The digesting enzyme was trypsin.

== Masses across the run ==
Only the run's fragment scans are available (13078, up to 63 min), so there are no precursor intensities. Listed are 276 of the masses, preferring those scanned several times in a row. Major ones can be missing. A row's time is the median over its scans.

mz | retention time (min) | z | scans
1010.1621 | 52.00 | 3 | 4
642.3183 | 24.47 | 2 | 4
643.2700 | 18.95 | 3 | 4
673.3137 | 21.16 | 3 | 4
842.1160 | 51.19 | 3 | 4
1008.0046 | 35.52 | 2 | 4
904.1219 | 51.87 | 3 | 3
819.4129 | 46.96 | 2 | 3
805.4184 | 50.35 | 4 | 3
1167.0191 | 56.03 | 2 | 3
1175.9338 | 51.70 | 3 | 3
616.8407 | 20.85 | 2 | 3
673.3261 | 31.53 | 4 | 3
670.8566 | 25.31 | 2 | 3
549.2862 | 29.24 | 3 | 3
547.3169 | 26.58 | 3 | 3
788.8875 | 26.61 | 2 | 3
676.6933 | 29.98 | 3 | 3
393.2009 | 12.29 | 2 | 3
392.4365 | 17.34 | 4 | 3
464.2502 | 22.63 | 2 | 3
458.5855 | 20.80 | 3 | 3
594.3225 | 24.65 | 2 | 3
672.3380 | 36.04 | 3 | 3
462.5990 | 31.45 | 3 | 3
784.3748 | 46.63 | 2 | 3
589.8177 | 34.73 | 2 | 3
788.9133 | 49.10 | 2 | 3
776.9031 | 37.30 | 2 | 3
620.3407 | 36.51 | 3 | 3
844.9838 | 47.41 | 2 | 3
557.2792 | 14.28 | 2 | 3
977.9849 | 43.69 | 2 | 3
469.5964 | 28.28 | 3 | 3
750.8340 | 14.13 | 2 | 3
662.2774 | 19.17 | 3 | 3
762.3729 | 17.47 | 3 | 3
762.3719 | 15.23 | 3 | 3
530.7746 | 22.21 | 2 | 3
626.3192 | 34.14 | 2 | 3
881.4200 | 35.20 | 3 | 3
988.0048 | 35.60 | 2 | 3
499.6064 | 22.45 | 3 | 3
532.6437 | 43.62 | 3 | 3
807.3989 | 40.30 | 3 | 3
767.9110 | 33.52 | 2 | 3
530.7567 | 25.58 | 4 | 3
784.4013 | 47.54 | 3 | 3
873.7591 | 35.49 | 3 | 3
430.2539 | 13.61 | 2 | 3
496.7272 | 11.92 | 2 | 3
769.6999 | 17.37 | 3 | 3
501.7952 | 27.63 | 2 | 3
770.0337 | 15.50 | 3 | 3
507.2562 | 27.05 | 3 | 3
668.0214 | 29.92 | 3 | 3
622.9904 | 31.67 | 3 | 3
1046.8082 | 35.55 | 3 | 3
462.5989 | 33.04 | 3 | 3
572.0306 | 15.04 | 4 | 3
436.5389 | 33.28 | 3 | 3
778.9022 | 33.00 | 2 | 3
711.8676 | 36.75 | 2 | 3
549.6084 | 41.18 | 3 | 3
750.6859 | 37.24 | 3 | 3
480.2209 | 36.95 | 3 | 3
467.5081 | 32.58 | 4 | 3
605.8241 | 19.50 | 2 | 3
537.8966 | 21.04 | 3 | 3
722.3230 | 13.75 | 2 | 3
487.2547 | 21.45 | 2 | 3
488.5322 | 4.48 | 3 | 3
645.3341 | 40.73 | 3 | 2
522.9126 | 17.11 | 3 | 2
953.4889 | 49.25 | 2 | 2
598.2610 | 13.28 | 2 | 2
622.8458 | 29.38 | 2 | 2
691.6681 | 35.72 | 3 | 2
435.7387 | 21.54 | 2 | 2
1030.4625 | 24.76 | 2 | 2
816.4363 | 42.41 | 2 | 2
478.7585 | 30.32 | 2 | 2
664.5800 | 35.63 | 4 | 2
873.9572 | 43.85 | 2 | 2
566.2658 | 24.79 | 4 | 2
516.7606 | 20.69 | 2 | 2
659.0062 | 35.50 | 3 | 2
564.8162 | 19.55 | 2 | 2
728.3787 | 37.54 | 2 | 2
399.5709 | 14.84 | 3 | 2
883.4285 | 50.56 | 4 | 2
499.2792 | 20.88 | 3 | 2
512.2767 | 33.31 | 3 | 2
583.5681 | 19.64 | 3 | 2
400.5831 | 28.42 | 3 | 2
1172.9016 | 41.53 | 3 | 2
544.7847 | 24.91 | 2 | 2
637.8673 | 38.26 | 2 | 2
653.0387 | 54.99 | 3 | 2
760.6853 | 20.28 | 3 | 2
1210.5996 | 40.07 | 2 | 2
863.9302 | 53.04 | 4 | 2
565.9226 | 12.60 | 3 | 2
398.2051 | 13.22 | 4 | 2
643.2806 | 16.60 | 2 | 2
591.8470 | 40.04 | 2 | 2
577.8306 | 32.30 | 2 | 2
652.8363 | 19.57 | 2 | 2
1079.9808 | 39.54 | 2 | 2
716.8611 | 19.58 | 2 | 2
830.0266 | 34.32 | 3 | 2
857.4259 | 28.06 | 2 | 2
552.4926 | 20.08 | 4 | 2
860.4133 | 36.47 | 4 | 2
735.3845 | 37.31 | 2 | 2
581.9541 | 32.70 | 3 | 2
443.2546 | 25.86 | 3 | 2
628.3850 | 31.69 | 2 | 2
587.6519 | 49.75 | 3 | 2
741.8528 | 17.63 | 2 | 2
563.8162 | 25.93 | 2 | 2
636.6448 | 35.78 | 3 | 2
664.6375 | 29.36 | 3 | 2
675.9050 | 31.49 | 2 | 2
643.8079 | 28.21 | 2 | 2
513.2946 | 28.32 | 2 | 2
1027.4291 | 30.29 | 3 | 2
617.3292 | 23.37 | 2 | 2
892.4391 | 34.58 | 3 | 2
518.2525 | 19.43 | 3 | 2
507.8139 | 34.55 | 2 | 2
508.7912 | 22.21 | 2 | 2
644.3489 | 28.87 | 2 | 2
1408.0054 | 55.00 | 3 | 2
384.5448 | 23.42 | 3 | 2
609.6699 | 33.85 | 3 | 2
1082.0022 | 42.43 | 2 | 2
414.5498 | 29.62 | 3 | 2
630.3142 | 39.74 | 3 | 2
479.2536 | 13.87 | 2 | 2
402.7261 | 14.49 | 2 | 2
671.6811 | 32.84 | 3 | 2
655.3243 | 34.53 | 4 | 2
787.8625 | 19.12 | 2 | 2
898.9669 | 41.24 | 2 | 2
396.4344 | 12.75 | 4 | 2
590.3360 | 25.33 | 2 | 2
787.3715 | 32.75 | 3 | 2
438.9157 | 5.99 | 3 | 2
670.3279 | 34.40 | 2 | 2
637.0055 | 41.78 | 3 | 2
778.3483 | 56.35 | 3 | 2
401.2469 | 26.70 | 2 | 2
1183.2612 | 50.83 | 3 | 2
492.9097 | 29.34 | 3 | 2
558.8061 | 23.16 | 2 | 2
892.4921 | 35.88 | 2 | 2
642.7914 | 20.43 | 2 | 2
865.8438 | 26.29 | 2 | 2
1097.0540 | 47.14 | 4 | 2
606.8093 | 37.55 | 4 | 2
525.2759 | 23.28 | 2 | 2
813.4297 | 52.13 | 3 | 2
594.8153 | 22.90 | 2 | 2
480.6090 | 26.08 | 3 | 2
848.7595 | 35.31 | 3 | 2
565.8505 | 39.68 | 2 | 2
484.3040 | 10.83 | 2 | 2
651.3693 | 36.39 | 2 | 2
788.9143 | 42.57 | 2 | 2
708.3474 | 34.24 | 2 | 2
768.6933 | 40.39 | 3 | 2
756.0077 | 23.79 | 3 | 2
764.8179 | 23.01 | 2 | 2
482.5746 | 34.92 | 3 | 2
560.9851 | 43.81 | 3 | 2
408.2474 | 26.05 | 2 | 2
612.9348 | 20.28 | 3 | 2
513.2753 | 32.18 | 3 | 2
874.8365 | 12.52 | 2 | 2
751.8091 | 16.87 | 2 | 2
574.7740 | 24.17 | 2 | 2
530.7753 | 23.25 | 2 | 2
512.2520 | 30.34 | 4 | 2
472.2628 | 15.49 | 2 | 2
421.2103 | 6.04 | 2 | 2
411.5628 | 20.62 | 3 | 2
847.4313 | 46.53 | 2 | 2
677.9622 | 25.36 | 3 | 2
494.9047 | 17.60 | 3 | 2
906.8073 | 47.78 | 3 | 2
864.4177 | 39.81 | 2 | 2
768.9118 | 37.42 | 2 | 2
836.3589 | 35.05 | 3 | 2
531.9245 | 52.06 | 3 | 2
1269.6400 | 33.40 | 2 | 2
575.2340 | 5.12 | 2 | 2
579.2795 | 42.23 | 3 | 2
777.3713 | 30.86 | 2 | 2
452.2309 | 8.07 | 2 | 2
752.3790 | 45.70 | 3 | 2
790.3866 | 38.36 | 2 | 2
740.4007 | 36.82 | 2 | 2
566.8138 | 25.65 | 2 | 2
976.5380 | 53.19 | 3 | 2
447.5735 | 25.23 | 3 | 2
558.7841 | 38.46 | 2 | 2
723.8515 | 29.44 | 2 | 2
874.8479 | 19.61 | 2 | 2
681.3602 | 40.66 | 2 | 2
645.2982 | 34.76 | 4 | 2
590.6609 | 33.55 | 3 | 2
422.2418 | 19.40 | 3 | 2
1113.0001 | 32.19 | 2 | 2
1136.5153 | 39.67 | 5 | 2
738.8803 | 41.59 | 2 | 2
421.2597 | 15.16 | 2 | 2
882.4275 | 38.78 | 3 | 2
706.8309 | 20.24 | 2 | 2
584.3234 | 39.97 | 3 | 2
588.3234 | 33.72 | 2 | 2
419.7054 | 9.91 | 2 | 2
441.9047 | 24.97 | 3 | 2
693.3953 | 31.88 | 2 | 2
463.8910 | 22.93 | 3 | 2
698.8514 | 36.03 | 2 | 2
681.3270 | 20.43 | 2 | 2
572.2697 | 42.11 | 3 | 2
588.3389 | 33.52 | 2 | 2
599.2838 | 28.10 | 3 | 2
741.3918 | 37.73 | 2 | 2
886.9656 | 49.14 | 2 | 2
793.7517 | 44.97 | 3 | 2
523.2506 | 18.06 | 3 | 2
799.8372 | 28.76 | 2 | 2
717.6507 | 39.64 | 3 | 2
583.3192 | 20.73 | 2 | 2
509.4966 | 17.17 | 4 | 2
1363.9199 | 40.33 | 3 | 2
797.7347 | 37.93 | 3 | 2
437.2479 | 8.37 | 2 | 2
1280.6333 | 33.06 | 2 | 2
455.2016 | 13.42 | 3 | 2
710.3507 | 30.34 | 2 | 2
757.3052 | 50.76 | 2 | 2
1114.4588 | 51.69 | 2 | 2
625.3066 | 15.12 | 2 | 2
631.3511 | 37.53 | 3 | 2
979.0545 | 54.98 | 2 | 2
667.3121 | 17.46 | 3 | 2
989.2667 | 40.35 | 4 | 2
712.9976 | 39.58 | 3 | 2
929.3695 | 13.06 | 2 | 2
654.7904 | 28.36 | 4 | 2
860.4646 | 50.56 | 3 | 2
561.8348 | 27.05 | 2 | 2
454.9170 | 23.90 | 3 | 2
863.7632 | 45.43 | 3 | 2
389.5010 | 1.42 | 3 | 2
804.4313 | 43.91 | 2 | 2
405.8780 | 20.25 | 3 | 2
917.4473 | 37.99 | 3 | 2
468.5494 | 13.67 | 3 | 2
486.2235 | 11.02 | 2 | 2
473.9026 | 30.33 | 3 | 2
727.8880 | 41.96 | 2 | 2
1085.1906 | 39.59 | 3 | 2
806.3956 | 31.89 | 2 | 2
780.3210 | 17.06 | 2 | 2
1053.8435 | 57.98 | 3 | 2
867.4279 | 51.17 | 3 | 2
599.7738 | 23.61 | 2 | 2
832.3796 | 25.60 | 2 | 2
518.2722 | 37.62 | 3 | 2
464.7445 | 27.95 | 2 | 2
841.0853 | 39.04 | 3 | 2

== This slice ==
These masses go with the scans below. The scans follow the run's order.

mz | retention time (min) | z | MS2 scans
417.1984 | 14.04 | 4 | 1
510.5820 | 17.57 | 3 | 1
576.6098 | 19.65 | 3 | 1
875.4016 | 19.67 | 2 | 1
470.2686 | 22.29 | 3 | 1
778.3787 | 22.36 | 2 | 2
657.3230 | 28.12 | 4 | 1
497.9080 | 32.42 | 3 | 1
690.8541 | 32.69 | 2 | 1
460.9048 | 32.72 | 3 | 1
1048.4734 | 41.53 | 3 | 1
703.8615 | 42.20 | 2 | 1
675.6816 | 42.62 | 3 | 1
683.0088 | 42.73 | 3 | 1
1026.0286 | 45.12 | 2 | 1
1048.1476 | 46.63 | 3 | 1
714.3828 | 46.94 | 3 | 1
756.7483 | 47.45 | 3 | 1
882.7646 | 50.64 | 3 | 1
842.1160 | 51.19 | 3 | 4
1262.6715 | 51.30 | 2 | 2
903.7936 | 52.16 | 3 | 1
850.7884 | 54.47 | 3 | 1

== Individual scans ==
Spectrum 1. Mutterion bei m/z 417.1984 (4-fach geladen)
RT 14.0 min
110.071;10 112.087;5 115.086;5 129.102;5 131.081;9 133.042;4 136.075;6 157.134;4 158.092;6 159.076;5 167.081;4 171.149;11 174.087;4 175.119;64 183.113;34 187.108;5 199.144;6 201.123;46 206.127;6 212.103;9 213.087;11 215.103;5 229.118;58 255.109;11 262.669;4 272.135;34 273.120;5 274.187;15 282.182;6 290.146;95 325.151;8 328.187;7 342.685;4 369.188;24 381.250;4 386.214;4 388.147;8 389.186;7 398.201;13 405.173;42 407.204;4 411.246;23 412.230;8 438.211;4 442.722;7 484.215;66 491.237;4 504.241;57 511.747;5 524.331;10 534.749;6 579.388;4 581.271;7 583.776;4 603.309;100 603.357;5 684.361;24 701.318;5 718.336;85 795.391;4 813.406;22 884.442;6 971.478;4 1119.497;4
Peptide call: RDPDPNSAEC[Carbamidomethyl]LHVR (very high, 99%)
Annotation:
- y1, 175.12
- y2, 274.19
- y3, 411.25
- y3++, 206.13
- y4, 524.33
- y4++, 262.67
- y5, 684.36
- y5++, 342.69
- y6, 813.41
- y6++, 407.20
- y7, 884.44
- y7++, 442.72
- y8, 971.48
- b2, 272.14
- b3, 369.19
- b4, 484.22
- b5, 581.27
- y1-NH3, 158.09
- y6-H2O, 795.39
- y6-H2O++, 398.20
- y9-NH3++, 534.75
- b2-NH3, 255.11
- int. NSA, 273.12
- imm H, 110.07
- imm R-NH3, 112.09
- imm C(cam), 133.04

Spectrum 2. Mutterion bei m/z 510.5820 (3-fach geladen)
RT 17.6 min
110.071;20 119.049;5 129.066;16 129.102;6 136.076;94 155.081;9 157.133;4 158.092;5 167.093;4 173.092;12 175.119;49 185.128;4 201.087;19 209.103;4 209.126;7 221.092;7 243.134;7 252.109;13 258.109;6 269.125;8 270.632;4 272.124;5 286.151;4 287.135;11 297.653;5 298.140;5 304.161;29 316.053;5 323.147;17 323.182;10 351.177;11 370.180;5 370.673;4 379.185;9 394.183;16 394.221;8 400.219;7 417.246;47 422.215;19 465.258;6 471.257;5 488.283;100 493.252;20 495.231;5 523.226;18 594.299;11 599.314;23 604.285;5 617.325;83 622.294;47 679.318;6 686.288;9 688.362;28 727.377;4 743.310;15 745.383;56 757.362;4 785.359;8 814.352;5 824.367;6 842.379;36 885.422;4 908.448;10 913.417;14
Peptide call: VGGHAAEYGAEALER (very high, 99%)
Annotation:
- y1, 175.12
- y2, 304.16
- y3, 417.25
- y3++, 209.13
- y4, 488.28
- y5, 617.33
- y6, 688.36
- y7, 745.38
- y8, 908.45
- b4, 351.18
- b5, 422.22
- b6, 493.25
- b7, 622.29
- b8, 785.36
- b9, 842.38
- b10, 913.42
- y1-NH3, 158.09
- y2-H2O, 286.15
- y2-NH3, 287.14
- y3-NH3, 400.22
- y4-NH3, 471.26
- y5-H2O, 599.31
- y7-H2O, 727.38
- b7-H2O, 604.29
- b9-H2O, 824.37
- a2, 129.10
- a4, 323.18
- a5, 394.22
- a6, 465.26
- a7, 594.30
- a8, 757.36
- a10, 885.42
- int. GA, 129.07
- int. AL-CO, 157.13
- int. AE-CO, 173.09
- int. AL, 185.13
- int. AE, 201.09
- int. HA, 209.10
- int. YG, 221.09
- int. LE, 243.13
- int. GGH, 252.11
- int. GAE, 258.11
- int. AAE, 272.12
- int. GGHA, 323.15
- imm H, 110.07
- imm Y, 136.08

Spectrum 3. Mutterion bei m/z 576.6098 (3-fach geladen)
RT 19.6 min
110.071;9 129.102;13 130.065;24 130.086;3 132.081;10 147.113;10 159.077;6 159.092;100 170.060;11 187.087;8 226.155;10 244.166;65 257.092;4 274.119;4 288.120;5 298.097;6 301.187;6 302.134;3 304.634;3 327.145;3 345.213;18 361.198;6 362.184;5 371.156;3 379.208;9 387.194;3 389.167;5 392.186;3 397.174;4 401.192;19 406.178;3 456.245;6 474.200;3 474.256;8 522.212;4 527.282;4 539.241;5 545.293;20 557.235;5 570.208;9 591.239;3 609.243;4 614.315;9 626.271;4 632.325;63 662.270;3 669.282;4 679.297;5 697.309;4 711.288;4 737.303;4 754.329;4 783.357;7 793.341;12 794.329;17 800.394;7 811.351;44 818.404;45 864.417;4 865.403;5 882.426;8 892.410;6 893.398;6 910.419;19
Peptide call: QIHC[Carbamidomethyl]SAGGVWSAETPK (very high, 99%)
Annotation:
- y1, 147.11
- y2, 244.17
- y3, 345.21
- y4, 474.26
- y5, 545.29
- y6, 632.33
- y7, 818.40
- b3, 379.21
- b4, 539.24
- b5, 626.27
- b6, 697.31
- b7, 754.33
- b8, 811.35
- b8++, 406.18
- b9, 910.42
- y1-H2O, 129.10
- y1-NH3, 130.09
- y2-H2O, 226.16
- y4-H2O, 456.25
- y5-H2O, 527.28
- y6-H2O, 614.32
- y7-NH3++, 401.19
- b3-H2O, 361.20
- b3-NH3, 362.18
- b4-NH3, 522.21
- b5-NH3, 609.24
- b5-H2O++, 304.63
- b6-H2O, 679.30
- b7-NH3, 737.30
- b8-H2O, 793.34
- b8-NH3, 794.33
- b8-H2O++, 397.17
- b9-H2O, 892.41
- b9-NH3, 893.40
- a8, 783.36
- a9, 882.43
- precursor++, 864.42
- int. SA, 159.08
- int. WS, 274.12
- int. SAE, 288.12
- int. HC[Carbamidomethyl], 298.10
- int. AET, 302.13
- int. SAET, 389.17
- int. WSAE, 474.20
- imm H, 110.07
- imm W, 159.09

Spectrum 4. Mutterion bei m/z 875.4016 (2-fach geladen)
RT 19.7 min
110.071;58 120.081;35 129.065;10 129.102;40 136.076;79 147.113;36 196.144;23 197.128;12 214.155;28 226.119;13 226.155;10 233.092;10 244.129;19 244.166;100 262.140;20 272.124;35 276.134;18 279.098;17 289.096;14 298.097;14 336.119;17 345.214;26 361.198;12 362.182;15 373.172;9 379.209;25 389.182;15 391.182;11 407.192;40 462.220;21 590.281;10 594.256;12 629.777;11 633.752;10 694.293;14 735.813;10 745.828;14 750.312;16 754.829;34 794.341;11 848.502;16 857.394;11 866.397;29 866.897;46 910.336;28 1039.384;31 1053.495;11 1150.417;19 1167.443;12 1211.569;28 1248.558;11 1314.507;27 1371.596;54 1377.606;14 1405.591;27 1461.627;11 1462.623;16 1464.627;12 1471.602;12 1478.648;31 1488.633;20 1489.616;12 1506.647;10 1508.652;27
Peptide call: QIHC[Carbamidomethyl]SAGGVWSAETPK with a sodium ion in place of a proton (+21.982 Da); the site is not settled (low, 40%)
Annotation:
- y1, 147.11
- y2, 244.17
- y3, 345.21
- y10, 1053.50
- y12, 1211.57
- y13, 1371.60
- y14, 1508.65
- y14++, 754.83
- b3, 379.21
- b13, 1405.59
- b14, 1506.65
- y1-H2O, 129.10
- y2-H2O, 226.16
- y14-H2O++, 745.83
- b3-H2O, 361.20
- b3-NH3, 362.18
- b13-H2O++, 694.29
- b14-H2O, 1488.63
- b14-NH3, 1489.62
- a2, 214.16
- a13, 1377.61
- a14, 1478.65
- precursor-H2O++, 866.40
- precursor-NH3++, 866.90
- int. AG, 129.07
- int. HC[Carbamidomethyl], 298.10
- imm H, 110.07

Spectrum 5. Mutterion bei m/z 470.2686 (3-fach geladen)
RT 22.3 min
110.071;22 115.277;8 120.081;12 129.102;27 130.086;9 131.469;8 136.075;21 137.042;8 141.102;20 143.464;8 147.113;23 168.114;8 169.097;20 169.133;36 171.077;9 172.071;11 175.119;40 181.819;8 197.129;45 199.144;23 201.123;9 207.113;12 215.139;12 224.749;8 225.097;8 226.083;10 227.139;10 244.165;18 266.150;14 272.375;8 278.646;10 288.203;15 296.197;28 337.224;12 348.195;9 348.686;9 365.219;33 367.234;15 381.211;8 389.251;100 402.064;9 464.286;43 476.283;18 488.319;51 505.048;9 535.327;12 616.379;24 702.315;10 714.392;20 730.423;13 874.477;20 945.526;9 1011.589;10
Peptide call: PAPVVASGNQVTLR (very high, 99%)
Annotation:
- y1, 175.12
- y2, 288.20
- y3, 389.25
- y4, 488.32
- y5, 616.38
- y6, 730.42
- y8, 874.48
- b2, 169.10
- b3, 266.15
- b4, 365.22
- b5, 464.29
- b6, 535.33
- a2, 141.10
- a4, 337.22
- int. PV-CO, 169.13
- int. GN, 172.07
- int. PV, 197.13
- int. VV, 199.14
- int. VT, 201.12
- int. TL, 215.14
- int. PVV, 296.20
- int. APVV, 367.23

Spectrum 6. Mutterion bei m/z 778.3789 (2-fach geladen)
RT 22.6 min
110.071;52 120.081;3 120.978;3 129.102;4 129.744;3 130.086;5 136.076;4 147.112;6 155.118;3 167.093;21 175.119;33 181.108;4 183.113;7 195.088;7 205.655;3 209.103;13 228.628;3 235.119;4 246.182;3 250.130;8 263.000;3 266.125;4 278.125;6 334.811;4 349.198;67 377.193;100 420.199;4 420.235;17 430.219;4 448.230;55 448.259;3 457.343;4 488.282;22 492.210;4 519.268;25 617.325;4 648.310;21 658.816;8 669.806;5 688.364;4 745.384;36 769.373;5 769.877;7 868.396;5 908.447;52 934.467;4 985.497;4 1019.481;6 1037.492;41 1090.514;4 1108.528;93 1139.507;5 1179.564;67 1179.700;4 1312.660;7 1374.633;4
Compared with scan 2, the neutral mass is about 26.02 Da heavier. The peaks in common include scan 2's y1, y4, y5, y6, y7 and y8. Moved by the same mass: that scan's b4 to 377.19, b5 to 448.23, b6 to 519.27, b7 to 648.31, b9 to 868.40.
Peptide call: [Delta:H(2)C(2)]-VGGHAAEYGAEALER (high, 90%)
Annotation:
- y1, 175.12
- y4, 488.28
- y5, 617.33
- y6, 688.36
- y7, 745.38
- y8, 908.45
- y9, 1037.49
- y10, 1108.53
- y11, 1179.56
- y12++, 658.82
- b2, 183.11
- b4, 377.19
- b5, 448.23
- b6, 519.27
- b7, 648.31
- b9, 868.40
- b12, 1139.51
- y9-H2O, 1019.48
- y10-H2O, 1090.51
- b5-H2O, 430.22
- a2, 155.12
- a4, 349.20
- a5, 420.24
- precursor-H2O++, 769.37
- int. GH-CO, 167.09
- int. HA-CO, 181.11
- int. GH, 195.09
- int. HA, 209.10
- int. GHA, 266.13
- imm H, 110.07
- imm Y, 136.08
- precursor-H2O++ 13C, 769.88

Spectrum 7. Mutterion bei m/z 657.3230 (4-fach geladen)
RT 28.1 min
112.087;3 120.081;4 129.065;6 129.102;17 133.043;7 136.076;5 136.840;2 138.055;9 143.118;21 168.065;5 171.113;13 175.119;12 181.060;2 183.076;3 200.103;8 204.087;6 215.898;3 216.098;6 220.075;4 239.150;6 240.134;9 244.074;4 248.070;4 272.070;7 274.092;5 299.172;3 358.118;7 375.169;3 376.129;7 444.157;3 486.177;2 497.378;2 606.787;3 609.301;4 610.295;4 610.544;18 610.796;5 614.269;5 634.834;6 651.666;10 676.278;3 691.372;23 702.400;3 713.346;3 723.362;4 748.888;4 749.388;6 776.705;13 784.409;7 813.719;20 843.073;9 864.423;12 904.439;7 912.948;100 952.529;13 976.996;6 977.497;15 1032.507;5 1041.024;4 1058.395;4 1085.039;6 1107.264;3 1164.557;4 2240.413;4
Peptide call: VAQC[Carbamidomethyl]SQKPC[Carbamidomethyl]ADIC[Carbamidomethyl]RPGFTYVLR (very high, 99%)
Annotation:
- y1, 175.12
- y8, 952.53
- y10++, 634.83
- y11++, 691.37
- y12++, 748.89
- y13++, 784.41
- y14++, 864.42
- y15++, 912.95
- y16++, 977.00
- y16+++, 651.67
- y17++, 1041.02
- y18+++, 723.36
- y19++, 1164.56
- y19+++, 776.71
- y21+++, 843.07
- b2, 171.11
- b3, 299.17
- y15-NH3++, 904.44
- y17-NH3++, 1032.51
- b11-H2O++, 614.27
- a2, 143.12
- int. AQ, 200.10
- int. SQ, 216.10
- int. C[Carbamidomethyl]S-CO, 220.08
- int. C[Carbamidomethyl]S, 248.07
- int. QC[Carbamidomethyl]S-H2O, 358.12
- int. QC[Carbamidomethyl]S, 376.13
- int. PC[Carbamidomethyl]AD, 444.16
- imm R-NH3, 112.09
- imm F, 120.08
- imm C(cam), 133.04
- imm Y, 136.08
- y12++ 13C, 749.39

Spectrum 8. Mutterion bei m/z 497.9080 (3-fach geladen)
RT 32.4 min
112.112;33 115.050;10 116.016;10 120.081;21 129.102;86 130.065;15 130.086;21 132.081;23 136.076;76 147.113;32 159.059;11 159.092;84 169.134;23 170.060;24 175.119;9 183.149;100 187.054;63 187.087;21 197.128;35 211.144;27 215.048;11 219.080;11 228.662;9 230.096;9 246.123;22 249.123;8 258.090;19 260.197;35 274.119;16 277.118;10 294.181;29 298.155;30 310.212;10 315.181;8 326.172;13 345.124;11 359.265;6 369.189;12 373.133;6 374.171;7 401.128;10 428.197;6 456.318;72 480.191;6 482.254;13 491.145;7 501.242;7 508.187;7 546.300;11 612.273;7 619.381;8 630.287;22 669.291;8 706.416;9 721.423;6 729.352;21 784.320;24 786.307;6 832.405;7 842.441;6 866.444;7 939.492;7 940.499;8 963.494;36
Peptide call: C[Pyro-carbamidomethyl]AWKPC[Carbamidomethyl]SYPVIK (moderate, 75%)
Annotation:
- y1, 147.11
- y2, 260.20
- y3, 359.27
- y4, 456.32
- y4++, 228.66
- y5, 619.38
- y6, 706.42
- y7, 866.44
- y8, 963.49
- y8++, 482.25
- y9++, 546.30
- b2, 215.05
- b3, 401.13
- b6, 786.31
- y1-H2O, 129.10
- y1-NH3, 130.09
- a1, 116.02
- a2, 187.05
- a3, 373.13
- int. PVI, 310.21
- int. PC[Carbamidomethyl]S, 345.12
- int. PC[Carbamidomethyl]SY, 508.19
- imm Y, 136.08
- imm W, 159.09

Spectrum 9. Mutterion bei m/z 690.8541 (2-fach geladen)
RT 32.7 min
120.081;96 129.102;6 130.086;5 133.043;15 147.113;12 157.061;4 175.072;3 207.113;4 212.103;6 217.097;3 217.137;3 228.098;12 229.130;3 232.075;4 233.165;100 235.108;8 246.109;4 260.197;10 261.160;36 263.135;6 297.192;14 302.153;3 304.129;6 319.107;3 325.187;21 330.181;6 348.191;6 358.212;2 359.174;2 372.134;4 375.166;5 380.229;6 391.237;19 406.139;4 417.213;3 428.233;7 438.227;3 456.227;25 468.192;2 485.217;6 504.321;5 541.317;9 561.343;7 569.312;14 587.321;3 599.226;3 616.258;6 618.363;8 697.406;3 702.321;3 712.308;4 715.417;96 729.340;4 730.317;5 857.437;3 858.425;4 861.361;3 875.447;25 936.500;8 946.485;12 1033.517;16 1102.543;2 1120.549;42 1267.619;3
Peptide call: LFSSAC[Carbamidomethyl]PGGIMLK (very high, 99%)
Annotation:
- y1, 147.11
- y2, 260.20
- y3, 391.24
- y4, 504.32
- y5, 561.34
- y6, 618.36
- y7, 715.42
- y7++, 358.21
- y8, 875.45
- y8++, 438.23
- y9, 946.49
- y10, 1033.52
- y11, 1120.55
- y12, 1267.62
- b2, 261.16
- b3, 348.19
- y1-H2O, 129.10
- y1-NH3, 130.09
- y8-NH3, 858.43
- y11-H2O, 1102.54
- b3-H2O, 330.18
- b4-H2O, 417.21
- a2, 233.17
- int. SS-H2O, 157.06
- int. SS, 175.07
- int. FS-CO, 207.11
- int. PGG, 212.10
- int. FS-H2O, 217.10
- int. SSA-H2O, 228.10
- int. AC[Carbamidomethyl], 232.08
- int. FS, 235.11
- int. SSA, 246.11
- int. GIM, 302.15
- int. SAC[Carbamidomethyl], 319.11
- int. PGGI, 325.19
- int. GGIM, 359.17
- int. C[Carbamidomethyl]PGG, 372.13
- int. SSAC[Carbamidomethyl], 406.14
- int. PGGIM, 456.23
- int. PGGIML, 569.31
- imm F, 120.08
- imm C(cam), 133.04

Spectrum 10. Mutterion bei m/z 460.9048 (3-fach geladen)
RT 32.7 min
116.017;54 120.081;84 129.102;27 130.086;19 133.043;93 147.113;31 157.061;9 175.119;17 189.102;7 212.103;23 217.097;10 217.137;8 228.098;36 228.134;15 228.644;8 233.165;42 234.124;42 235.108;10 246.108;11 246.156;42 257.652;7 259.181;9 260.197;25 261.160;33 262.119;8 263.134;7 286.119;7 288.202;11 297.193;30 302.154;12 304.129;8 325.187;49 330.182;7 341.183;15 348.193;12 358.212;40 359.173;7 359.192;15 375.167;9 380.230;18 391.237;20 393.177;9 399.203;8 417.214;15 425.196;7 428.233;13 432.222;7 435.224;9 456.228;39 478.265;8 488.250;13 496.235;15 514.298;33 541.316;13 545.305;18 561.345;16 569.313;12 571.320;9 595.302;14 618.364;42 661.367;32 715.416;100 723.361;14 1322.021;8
Same neutral mass as scan 9, at another charge and at about the same time. The peaks in common include scan 9's b3, y1, y2, y3, y5, y6, y7 and y7++.
Peptide call: LFSSAC[Carbamidomethyl]PGGIMLK (very high, 99%)
Annotation:
- y1, 147.11
- y2, 260.20
- y3, 391.24
- y5, 561.35
- y6, 618.36
- y7, 715.42
- y7++, 358.21
- b2, 261.16
- b3, 348.19
- b4, 435.22
- y1-H2O, 129.10
- y1-NH3, 130.09
- b3-H2O, 330.18
- b4-H2O, 417.21
- b5-H2O, 488.25
- a2, 233.17
- int. PGG, 212.10
- int. SSA-H2O, 228.10
- int. GGI, 228.13
- int. SSA, 246.11
- int. GIM, 302.15
- int. PGGI, 325.19
- int. GGIM, 359.17
- int. FSSA, 393.18
- int. PGGIM, 456.23
- int. PGGIML, 569.31
- imm F, 120.08
- imm C(cam), 133.04

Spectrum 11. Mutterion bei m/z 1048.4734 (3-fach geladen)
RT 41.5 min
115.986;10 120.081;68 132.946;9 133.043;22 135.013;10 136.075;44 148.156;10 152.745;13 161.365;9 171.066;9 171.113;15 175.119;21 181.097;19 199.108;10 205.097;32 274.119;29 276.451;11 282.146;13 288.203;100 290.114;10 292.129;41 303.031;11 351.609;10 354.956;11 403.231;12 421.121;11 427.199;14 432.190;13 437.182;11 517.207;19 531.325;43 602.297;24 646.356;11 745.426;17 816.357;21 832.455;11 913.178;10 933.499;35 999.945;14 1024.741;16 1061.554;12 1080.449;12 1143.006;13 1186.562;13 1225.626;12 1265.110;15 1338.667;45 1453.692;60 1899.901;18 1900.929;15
Peptide call: FGSYC[Carbamidomethyl]PTTC[Carbamidomethyl]GIADFLN[Deamidated]NYQTSVDKDLR (high, 95%)
Annotation:
- y1, 175.12
- y2, 288.20
- y3, 403.23
- y4, 531.33
- y5, 646.36
- y6, 745.43
- y7, 832.46
- y8, 933.50
- y9, 1061.55
- y11, 1338.67
- y12, 1453.69
- y16, 1899.90
- y22++, 1265.11
- b2, 205.10
- b3, 292.13
- b3-H2O, 274.12
- b4-H2O, 437.18
- int. GI, 171.11
- int. PT-H2O, 181.10
- int. PT, 199.11
- int. TC[Carbamidomethyl]GI, 432.19
- int. PTTC[Carbamidomethyl]G, 517.21
- imm F, 120.08
- imm C(cam), 133.04
- imm Y, 136.08

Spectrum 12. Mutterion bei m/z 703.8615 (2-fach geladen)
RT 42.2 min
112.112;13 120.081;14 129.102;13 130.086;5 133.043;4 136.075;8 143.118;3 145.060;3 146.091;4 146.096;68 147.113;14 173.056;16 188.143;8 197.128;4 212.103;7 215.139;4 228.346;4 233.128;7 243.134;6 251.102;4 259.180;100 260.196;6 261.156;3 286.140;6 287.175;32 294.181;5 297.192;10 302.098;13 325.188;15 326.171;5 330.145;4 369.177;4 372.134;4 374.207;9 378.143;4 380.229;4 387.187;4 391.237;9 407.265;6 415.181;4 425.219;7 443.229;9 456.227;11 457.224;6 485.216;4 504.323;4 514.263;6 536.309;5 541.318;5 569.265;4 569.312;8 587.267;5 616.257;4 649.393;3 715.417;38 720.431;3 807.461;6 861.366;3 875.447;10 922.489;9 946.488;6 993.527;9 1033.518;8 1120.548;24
Compared with scan 9, this peptide measures about 26.01 Da heavier. Recurring here: scan 9's y2, y3, y4, y7, y8, y9, y10 and y11. Moved by the same mass: that scan's b2 to 287.18, b3 to 374.21.
Peptide call: [Delta:H(2)C(2)]-LFSSAC[Carbamidomethyl]PGGIMLK (high, 90%)
Annotation:
- y1, 147.11
- y2, 260.20
- y3, 391.24
- y4, 504.32
- y7, 715.42
- y8, 875.45
- y9, 946.49
- y10, 1033.52
- y11, 1120.55
- b2, 287.18
- b3, 374.21
- y1-H2O, 129.10
- y1-NH3, 130.09
- b4-H2O, 443.23
- b5-H2O, 514.26
- a1, 112.11
- a2, 259.18
- int. PGG, 212.10
- int. PGGI, 325.19
- int. C[Carbamidomethyl]PGG, 372.13
- int. PGGIM, 456.23
- int. PGGIML, 569.31
- imm F, 120.08
- imm C(cam), 133.04

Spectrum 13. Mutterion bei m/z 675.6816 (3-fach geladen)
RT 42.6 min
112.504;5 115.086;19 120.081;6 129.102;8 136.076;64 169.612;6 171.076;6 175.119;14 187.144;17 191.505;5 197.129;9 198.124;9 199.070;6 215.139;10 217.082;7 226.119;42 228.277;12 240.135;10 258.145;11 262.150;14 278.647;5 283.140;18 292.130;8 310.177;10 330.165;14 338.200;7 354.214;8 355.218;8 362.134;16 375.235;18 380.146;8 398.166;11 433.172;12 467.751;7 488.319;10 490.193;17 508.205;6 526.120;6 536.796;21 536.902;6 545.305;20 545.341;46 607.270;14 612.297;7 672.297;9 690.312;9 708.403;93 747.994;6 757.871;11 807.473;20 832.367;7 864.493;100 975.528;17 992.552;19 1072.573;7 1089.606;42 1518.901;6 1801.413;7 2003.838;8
Peptide call: ESYAGVTLDPQGVYGIISR (very high, 99%)
Annotation:
- y1, 175.12
- y2, 262.15
- y3, 375.24
- y4, 488.32
- y5, 545.34
- y6, 708.40
- y7, 807.47
- y8, 864.49
- y9, 992.55
- y10, 1089.61
- y10++, 545.31
- b2, 217.08
- b3, 380.15
- b5, 508.21
- b6, 607.27
- y9-NH3, 975.53
- y10-NH3, 1072.57
- y10-NH3++, 536.80
- b2-H2O, 199.07
- b3-H2O, 362.13
- b4-H2O, 433.17
- b5-H2O, 490.19
- b7-H2O, 690.31
- int. TL-CO, 187.14
- int. TL-H2O, 197.13
- int. PQ-CO, 198.12
- int. TL, 215.14
- int. PQ, 226.12
- int. GVT-H2O, 240.14
- int. GVT, 258.15
- int. PQG, 283.14
- int. YAG, 292.13
- int. TLD, 330.17
- int. DPQG, 398.17
- imm Y, 136.08

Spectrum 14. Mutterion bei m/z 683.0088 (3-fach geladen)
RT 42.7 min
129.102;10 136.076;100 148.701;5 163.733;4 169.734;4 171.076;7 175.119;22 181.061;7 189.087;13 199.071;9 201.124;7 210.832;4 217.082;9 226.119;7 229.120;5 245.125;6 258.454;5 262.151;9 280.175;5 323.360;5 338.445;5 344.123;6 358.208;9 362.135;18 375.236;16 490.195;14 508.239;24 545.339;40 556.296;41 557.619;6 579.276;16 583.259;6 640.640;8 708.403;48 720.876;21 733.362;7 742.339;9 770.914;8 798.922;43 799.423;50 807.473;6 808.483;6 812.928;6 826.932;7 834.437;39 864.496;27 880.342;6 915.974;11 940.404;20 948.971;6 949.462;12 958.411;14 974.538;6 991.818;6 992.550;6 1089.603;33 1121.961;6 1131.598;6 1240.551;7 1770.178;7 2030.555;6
Against scan 13, this peptide measures about 21.98 Da heavier. Recurring here: that scan's y2, y3, y5, y6, y7, y8, y9 and y10.
Peptide call: ESYAGVTLDPQGVYGIISR, carrying a sodium ion in place of a proton (+21.982 Da) at an undetermined site (high, 90%)
Annotation:
- y1, 175.12
- y2, 262.15
- y3, 375.24
- y5, 545.34
- y6, 708.40
- y7, 807.47
- y8, 864.50
- y9, 992.55
- y10, 1089.60
- y13++, 720.88
- y15++, 798.92
- y16++, 834.44
- y17++, 915.97
- b2, 217.08
- b9, 958.41
- b12, 1240.55
- y2-NH3, 245.13
- y3-NH3, 358.21
- y9-H2O, 974.54
- b2-H2O, 199.07
- b3-H2O, 362.14
- b5-H2O, 490.20
- b9-H2O, 940.40
- a2, 189.09
- int. VT, 201.12
- int. PQ, 226.12
- imm Y, 136.08
- y15++ 13C, 799.42

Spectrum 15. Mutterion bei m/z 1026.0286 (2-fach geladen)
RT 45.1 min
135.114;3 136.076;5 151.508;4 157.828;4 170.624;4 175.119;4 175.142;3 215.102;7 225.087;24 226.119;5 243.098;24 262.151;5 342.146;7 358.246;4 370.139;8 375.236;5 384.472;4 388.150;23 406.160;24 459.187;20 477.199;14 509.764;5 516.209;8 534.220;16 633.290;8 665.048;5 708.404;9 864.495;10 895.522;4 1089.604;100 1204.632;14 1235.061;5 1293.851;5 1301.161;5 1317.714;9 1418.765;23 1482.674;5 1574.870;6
Compared with scan 13, this peptide measures about 26.02 Da heavier. Recurring here: that scan's y1, y2, y3, y6, y8 and y10. Shifted by that mass: scan 13's b2 to 243.10, b3 to 406.16, b5 to 534.22, b6 to 633.29.
Peptide call: [Delta:H(2)C(2)]-ESYAGVTLDPQGVYGIISR (high, 85%)
Annotation:
- y1, 175.12
- y2, 262.15
- y3, 375.24
- y6, 708.40
- y8, 864.50
- y10, 1089.60
- y11, 1204.63
- y12, 1317.71
- y13, 1418.77
- b2, 243.10
- b3, 406.16
- b4, 477.20
- b5, 534.22
- b6, 633.29
- b2-H2O, 225.09
- b3-H2O, 388.15
- b4-H2O, 459.19
- b5-H2O, 516.21
- a2, 215.10
- int. PQ, 226.12
- imm Y, 136.08

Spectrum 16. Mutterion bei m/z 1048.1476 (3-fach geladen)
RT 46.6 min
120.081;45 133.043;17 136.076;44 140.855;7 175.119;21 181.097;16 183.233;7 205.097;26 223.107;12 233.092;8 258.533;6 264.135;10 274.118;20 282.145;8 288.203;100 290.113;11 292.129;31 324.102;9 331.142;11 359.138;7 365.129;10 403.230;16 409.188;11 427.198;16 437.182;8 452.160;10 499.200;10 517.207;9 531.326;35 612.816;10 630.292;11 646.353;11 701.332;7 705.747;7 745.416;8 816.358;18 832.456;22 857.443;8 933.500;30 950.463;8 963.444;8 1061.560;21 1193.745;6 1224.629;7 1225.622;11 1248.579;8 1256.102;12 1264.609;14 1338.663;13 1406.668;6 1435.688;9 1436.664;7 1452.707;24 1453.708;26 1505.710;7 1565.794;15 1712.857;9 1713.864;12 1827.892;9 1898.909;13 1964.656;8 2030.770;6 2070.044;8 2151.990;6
Relative to scan 11, this peptide measures about 0.98 Da lighter. The peaks in common include that scan's y3, y4, y5, y6, y7, y8, y9 and y11. Moved by the same mass, divided by the ion's charge: scan 11's y12 to 1452.71, y22++ to 1264.61.
Peptide call: FGSYC[Carbamidomethyl]PTTC[Carbamidomethyl]GIADFLNNYQTSVDKDLR (very high, 99%)
Annotation:
- y1, 175.12
- y2, 288.20
- y3, 403.23
- y4, 531.33
- y5, 646.35
- y6, 745.42
- y7, 832.46
- y8, 933.50
- y9, 1061.56
- y10, 1224.63
- y10++, 612.82
- y11, 1338.66
- y12, 1452.71
- y13, 1565.79
- y14, 1712.86
- y15, 1827.89
- y22++, 1264.61
- b2, 205.10
- b3, 292.13
- y12-NH3, 1435.69
- y22-NH3++, 1256.10
- b3-H2O, 274.12
- b4-H2O, 437.18
- a3, 264.14
- int. YC[Carbamidomethyl], 324.10
- int. C[Carbamidomethyl]GI, 331.14
- int. C[Carbamidomethyl]PT, 359.14
- int. PTTC[Carbamidomethyl]G, 517.21
- int. PTTC[Carbamidomethyl]GI, 630.29
- imm F, 120.08
- imm C(cam), 133.04
- imm Y, 136.08
- y10 13C, 1225.62
- y12 13C, 1453.71
- y14 13C, 1713.86

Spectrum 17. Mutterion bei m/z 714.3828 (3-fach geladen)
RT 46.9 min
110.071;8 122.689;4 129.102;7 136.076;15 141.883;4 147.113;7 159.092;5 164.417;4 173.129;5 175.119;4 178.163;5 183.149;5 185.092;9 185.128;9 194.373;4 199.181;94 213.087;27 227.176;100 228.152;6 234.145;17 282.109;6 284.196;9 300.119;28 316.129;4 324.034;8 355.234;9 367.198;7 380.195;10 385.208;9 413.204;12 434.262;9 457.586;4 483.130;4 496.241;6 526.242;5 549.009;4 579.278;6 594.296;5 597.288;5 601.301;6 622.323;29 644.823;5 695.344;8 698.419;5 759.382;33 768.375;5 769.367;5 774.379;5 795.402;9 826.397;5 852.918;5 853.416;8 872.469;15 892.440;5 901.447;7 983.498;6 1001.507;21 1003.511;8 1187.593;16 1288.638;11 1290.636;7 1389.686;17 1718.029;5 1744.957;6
Peptide call: LLLPDSLTTWEIHGMSLSK (very high, 99%)
Annotation:
- y1, 147.11
- y2, 234.15
- y4, 434.26
- y6, 622.32
- y7, 759.38
- y7++, 380.20
- y8, 872.47
- y9, 1001.51
- y10, 1187.59
- y10++, 594.30
- y11, 1288.64
- y11++, 644.82
- y12, 1389.69
- y12++, 695.34
- y14++, 795.40
- y15++, 852.92
- y16++, 901.45
- y16+++, 601.30
- b2, 227.18
- y1-H2O, 129.10
- y9-H2O, 983.50
- y16-H2O++, 892.44
- a2, 199.18
- int. PD-CO, 185.09
- int. PD, 213.09
- int. PDS-H2O, 282.11
- int. PDS, 300.12
- int. WE, 316.13
- int. LPDS, 413.20
- imm H, 110.07
- imm W, 159.09
- y15++ 13C, 853.42

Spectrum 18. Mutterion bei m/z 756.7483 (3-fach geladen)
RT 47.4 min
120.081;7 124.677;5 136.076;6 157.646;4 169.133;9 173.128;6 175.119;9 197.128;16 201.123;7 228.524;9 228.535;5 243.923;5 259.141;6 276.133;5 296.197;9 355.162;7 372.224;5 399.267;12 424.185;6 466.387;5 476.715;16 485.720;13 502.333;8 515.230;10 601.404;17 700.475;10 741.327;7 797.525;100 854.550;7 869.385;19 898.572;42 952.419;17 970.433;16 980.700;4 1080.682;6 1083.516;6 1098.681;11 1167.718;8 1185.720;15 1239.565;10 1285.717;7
Peptide call: IPSGC[Carbamidomethyl]PEQTLSSLTPVVILTR (very high, 98%)
Annotation:
- y1, 175.12
- y4, 502.33
- y5, 601.40
- y6, 700.48
- y7, 797.53
- y7++, 399.27
- y8, 898.57
- y10, 1098.68
- y11, 1185.72
- b5, 515.23
- b7, 741.33
- b8, 869.39
- b9, 970.43
- b10, 1083.52
- y2-NH3, 259.14
- y3-NH3, 372.22
- y10-H2O, 1080.68
- y11-H2O, 1167.72
- b9-H2O, 952.42
- b12-H2O, 1239.57
- int. PV-CO, 169.13
- int. LS-CO, 173.13
- int. PV, 197.13
- int. LS, 201.12
- int. PVV, 296.20
- int. PEQ, 355.16

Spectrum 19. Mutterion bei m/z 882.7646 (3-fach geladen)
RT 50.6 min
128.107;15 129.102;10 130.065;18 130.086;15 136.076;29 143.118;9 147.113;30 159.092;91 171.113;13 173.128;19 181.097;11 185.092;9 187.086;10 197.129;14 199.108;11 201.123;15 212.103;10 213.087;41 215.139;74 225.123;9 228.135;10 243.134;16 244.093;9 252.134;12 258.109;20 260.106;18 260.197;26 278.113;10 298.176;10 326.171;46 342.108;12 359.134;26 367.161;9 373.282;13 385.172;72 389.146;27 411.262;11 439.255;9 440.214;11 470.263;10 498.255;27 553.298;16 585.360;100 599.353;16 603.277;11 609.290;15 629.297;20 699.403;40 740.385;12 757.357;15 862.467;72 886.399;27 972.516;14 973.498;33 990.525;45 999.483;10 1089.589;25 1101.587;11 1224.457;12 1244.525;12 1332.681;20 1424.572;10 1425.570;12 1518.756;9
Peptide call: ELPTADLMQEWGDAVQYNPDIIK (very high, 99%)
Annotation:
- y1, 147.11
- y2, 260.20
- y3, 373.28
- y5, 585.36
- y6, 699.40
- y7, 862.47
- y8, 990.53
- y9, 1089.59
- y12, 1332.68
- y13, 1518.76
- b2, 243.13
- b7, 740.39
- b9, 999.48
- y1-H2O, 129.10
- y1-NH3, 130.09
- y8-H2O, 972.52
- y8-NH3, 973.50
- b2-H2O, 225.12
- b6-H2O, 609.29
- a2, 215.14
- int. AV-CO, 143.12
- int. AV, 171.11
- int. PT-H2O, 181.10
- int. PD-CO, 185.09
- int. PT, 199.11
- int. NP, 212.10
- int. PD, 213.09
- int. VQ, 228.14
- int. GDA, 244.09
- int. QE, 258.11
- int. MQ, 260.11
- int. YN, 278.11
- int. PDI, 326.17
- int. WGD, 359.13
- int. PTAD, 385.17
- int. MQE, 389.15
- int. PDII, 439.26
- int. NPDI, 440.21
- int. PTADL, 498.26
- int. PTADLM, 629.30
- imm Y, 136.08
- imm W, 159.09

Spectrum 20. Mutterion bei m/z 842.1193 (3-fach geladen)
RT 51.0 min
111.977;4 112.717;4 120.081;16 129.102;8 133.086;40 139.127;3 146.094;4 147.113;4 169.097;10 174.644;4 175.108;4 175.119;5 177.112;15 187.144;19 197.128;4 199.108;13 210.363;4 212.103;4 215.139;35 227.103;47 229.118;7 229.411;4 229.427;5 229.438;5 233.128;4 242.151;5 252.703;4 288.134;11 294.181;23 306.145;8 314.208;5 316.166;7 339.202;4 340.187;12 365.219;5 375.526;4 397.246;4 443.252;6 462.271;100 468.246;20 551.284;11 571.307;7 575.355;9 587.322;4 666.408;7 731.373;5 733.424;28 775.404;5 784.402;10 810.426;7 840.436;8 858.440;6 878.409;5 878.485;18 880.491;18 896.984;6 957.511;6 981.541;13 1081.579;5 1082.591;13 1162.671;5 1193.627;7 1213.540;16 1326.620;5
Peptide call: TLVEQGFTVPEIQTTFGTIPAFK (very high, 99%)
Annotation:
- y1, 147.11
- y2, 294.18
- y3, 365.22
- y4, 462.27
- y5, 575.36
- y7, 733.42
- y8, 880.49
- y9, 981.54
- y10, 1082.59
- b2, 215.14
- b3, 314.21
- b4, 443.25
- b5, 571.31
- b7, 775.40
- y1-H2O, 129.10
- y11-NH3, 1193.63
- b2-H2O, 197.13
- b8-H2O, 858.44
- b9-H2O, 957.51
- a2, 187.14
- int. PA, 169.10
- int. PE-CO, 199.11
- int. PE, 227.10
- int. VE, 229.12
- int. IQ, 242.15
- int. GFT-H2O, 288.13
- int. GFT, 306.15
- int. PAF, 316.17
- int. PEI, 340.19
- int. PEIQ, 468.25
- imm F, 120.08

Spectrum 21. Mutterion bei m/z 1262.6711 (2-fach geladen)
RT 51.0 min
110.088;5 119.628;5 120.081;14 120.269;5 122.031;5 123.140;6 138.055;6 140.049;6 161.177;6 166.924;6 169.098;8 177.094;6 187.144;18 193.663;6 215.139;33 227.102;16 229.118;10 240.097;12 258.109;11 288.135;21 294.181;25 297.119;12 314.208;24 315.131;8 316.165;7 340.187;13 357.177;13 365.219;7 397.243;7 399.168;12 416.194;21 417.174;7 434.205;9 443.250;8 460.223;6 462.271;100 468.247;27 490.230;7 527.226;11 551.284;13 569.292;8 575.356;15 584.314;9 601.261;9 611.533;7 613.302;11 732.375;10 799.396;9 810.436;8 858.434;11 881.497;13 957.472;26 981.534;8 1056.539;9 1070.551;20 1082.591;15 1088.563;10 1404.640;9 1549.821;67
Same neutral mass as scan 20, at another charge and at about the same time. Shared peaks include that scan's b3, b4, y2, y3, y4, y5, y9 and y10.
Peptide call: TLVEQGFTVPEIQTTFGTIPAFK (high, 90%)
Annotation:
- y2, 294.18
- y3, 365.22
- y4, 462.27
- y5, 575.36
- y9, 981.53
- y10, 1082.59
- y14, 1549.82
- b2, 215.14
- b3, 314.21
- b4, 443.25
- b8-H2O, 858.43
- a2, 187.14
- int. PA, 169.10
- int. PE, 227.10
- int. VE, 229.12
- int. EQ-H2O, 240.10
- int. EQ, 258.11
- int. EQG-H2O, 297.12
- int. EQG, 315.13
- int. PAF, 316.17
- int. PEI, 340.19
- int. VEQ, 357.18
- int. QGFT, 434.21
- int. PEIQ, 468.25
- int. PEIQT, 569.29
- imm F, 120.08

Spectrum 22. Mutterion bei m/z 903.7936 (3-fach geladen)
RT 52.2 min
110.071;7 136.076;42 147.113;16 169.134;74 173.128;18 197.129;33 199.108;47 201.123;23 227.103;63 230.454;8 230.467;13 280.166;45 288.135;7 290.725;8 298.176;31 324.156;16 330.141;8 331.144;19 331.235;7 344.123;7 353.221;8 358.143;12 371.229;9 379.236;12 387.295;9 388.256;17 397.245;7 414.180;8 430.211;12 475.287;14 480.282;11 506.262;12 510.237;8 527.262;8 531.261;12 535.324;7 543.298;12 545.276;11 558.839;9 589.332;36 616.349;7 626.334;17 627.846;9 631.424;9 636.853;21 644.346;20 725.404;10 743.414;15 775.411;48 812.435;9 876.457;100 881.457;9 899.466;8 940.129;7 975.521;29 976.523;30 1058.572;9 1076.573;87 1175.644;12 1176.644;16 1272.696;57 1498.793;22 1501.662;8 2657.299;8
Peptide call: VTLGC[Carbamidomethyl]LVSSYMPEPVTVTWNSGALK (very high, 99%)
Annotation:
- y1, 147.11
- y3, 331.24
- y4, 388.26
- y5, 475.29
- y6, 589.33
- y7, 775.41
- y8, 876.46
- y9, 975.52
- y10, 1076.57
- y11, 1175.64
- y12, 1272.70
- y12++, 636.85
- y14, 1498.79
- b2, 201.12
- b4, 371.23
- b5, 531.26
- b6, 644.35
- b7, 743.41
- y10-H2O, 1058.57
- y12-H2O++, 627.85
- b4-H2O, 353.22
- b6-H2O, 626.33
- b7-H2O, 725.40
- b8-H2O, 812.44
- b9-H2O, 899.47
- a2, 173.13
- a6, 616.35
- int. PV-CO, 169.13
- int. PV, 197.13
- int. PE-CO, 199.11
- int. PE, 227.10
- int. PVT-H2O, 280.17
- int. TW, 288.14
- int. PVT, 298.18
- int. PEP, 324.16
- int. NSGA, 330.14
- int. LGC[Carbamidomethyl], 331.14
- int. MPE, 358.14
- int. PVTV, 397.25
- int. GC[Carbamidomethyl]LV, 430.21
- imm Y, 136.08
- y9 13C, 976.52
- y11 13C, 1176.64

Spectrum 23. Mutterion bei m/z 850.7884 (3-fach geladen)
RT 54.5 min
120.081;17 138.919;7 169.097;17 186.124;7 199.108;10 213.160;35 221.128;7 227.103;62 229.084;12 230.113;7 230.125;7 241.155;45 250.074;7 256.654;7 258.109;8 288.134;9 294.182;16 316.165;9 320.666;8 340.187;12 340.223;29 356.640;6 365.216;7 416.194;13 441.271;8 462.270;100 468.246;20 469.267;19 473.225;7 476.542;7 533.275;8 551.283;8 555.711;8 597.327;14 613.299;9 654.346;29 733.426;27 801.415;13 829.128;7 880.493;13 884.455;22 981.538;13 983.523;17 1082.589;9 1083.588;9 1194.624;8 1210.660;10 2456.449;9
Against scan 20, this peptide measures about 26.01 Da heavier. Recurring here: scan 20's y2, y3, y4, y7, y8, y9 and y10. Moved by the same mass: scan 20's b3 to 340.22, b4 to 469.27, b5 to 597.33, b7 to 801.42.
Peptide call: [Delta:H(2)C(2)]-TLVEQGFTVPEIQTTFGTIPAFK (high, 90%)
Annotation:
- y2, 294.18
- y3, 365.22
- y4, 462.27
- y7, 733.43
- y8, 880.49
- y9, 981.54
- y10, 1082.59
- b2, 241.16
- b3, 340.22
- b4, 469.27
- b5, 597.33
- b6, 654.35
- b7, 801.42
- b8-H2O, 884.46
- b9-H2O, 983.52
- a2, 213.16
- a4, 441.27
- int. PA, 169.10
- int. PE-CO, 199.11
- int. PE, 227.10
- int. QT, 230.11
- int. EQ, 258.11
- int. PAF, 316.17
- int. PEI, 340.19
- int. PEIQ, 468.25
- imm F, 120.08
- y10 13C, 1083.59

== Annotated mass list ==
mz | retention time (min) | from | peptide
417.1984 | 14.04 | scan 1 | RDPDPNSAEC[Carbamidomethyl]LHVR
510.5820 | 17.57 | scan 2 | VGGHAAEYGAEALER
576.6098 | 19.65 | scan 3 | QIHC[Carbamidomethyl]SAGGVWSAETPK
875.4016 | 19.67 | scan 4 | QIHC[Carbamidomethyl]SAGGVWSAETPK and a sodium ion in place of a proton (+21.982 Da), position not fixed by the fragments (only a guess)
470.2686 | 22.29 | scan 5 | PAPVVASGNQVTLR
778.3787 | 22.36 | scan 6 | [Delta:H(2)C(2)]-VGGHAAEYGAEALER
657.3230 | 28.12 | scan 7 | VAQC[Carbamidomethyl]SQKPC[Carbamidomethyl]ADIC[Carbamidomethyl]RPGFTYVLR
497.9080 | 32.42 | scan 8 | C[Pyro-carbamidomethyl]AWKPC[Carbamidomethyl]SYPVIK (uncertain)
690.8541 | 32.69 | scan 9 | LFSSAC[Carbamidomethyl]PGGIMLK
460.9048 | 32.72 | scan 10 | LFSSAC[Carbamidomethyl]PGGIMLK
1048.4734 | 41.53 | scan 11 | FGSYC[Carbamidomethyl]PTTC[Carbamidomethyl]GIADFLN[Deamidated]NYQTSVDKDLR
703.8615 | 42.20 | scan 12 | [Delta:H(2)C(2)]-LFSSAC[Carbamidomethyl]PGGIMLK
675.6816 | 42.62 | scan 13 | ESYAGVTLDPQGVYGIISR
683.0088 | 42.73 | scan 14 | ESYAGVTLDPQGVYGIISR and a sodium ion in place of a proton (+21.982 Da), position not fixed by the fragments
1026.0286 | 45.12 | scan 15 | [Delta:H(2)C(2)]-ESYAGVTLDPQGVYGIISR
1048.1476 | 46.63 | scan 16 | FGSYC[Carbamidomethyl]PTTC[Carbamidomethyl]GIADFLNNYQTSVDKDLR
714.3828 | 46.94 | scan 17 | LLLPDSLTTWEIHGMSLSK
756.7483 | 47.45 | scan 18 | IPSGC[Carbamidomethyl]PEQTLSSLTPVVILTR
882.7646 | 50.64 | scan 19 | ELPTADLMQEWGDAVQYNPDIIK
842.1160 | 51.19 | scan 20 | TLVEQGFTVPEIQTTFGTIPAFK
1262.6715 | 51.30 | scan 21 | TLVEQGFTVPEIQTTFGTIPAFK
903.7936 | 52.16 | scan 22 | VTLGC[Carbamidomethyl]LVSSYMPEPVTVTWNSGALK
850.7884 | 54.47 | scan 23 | [Delta:H(2)C(2)]-TLVEQGFTVPEIQTTFGTIPAFK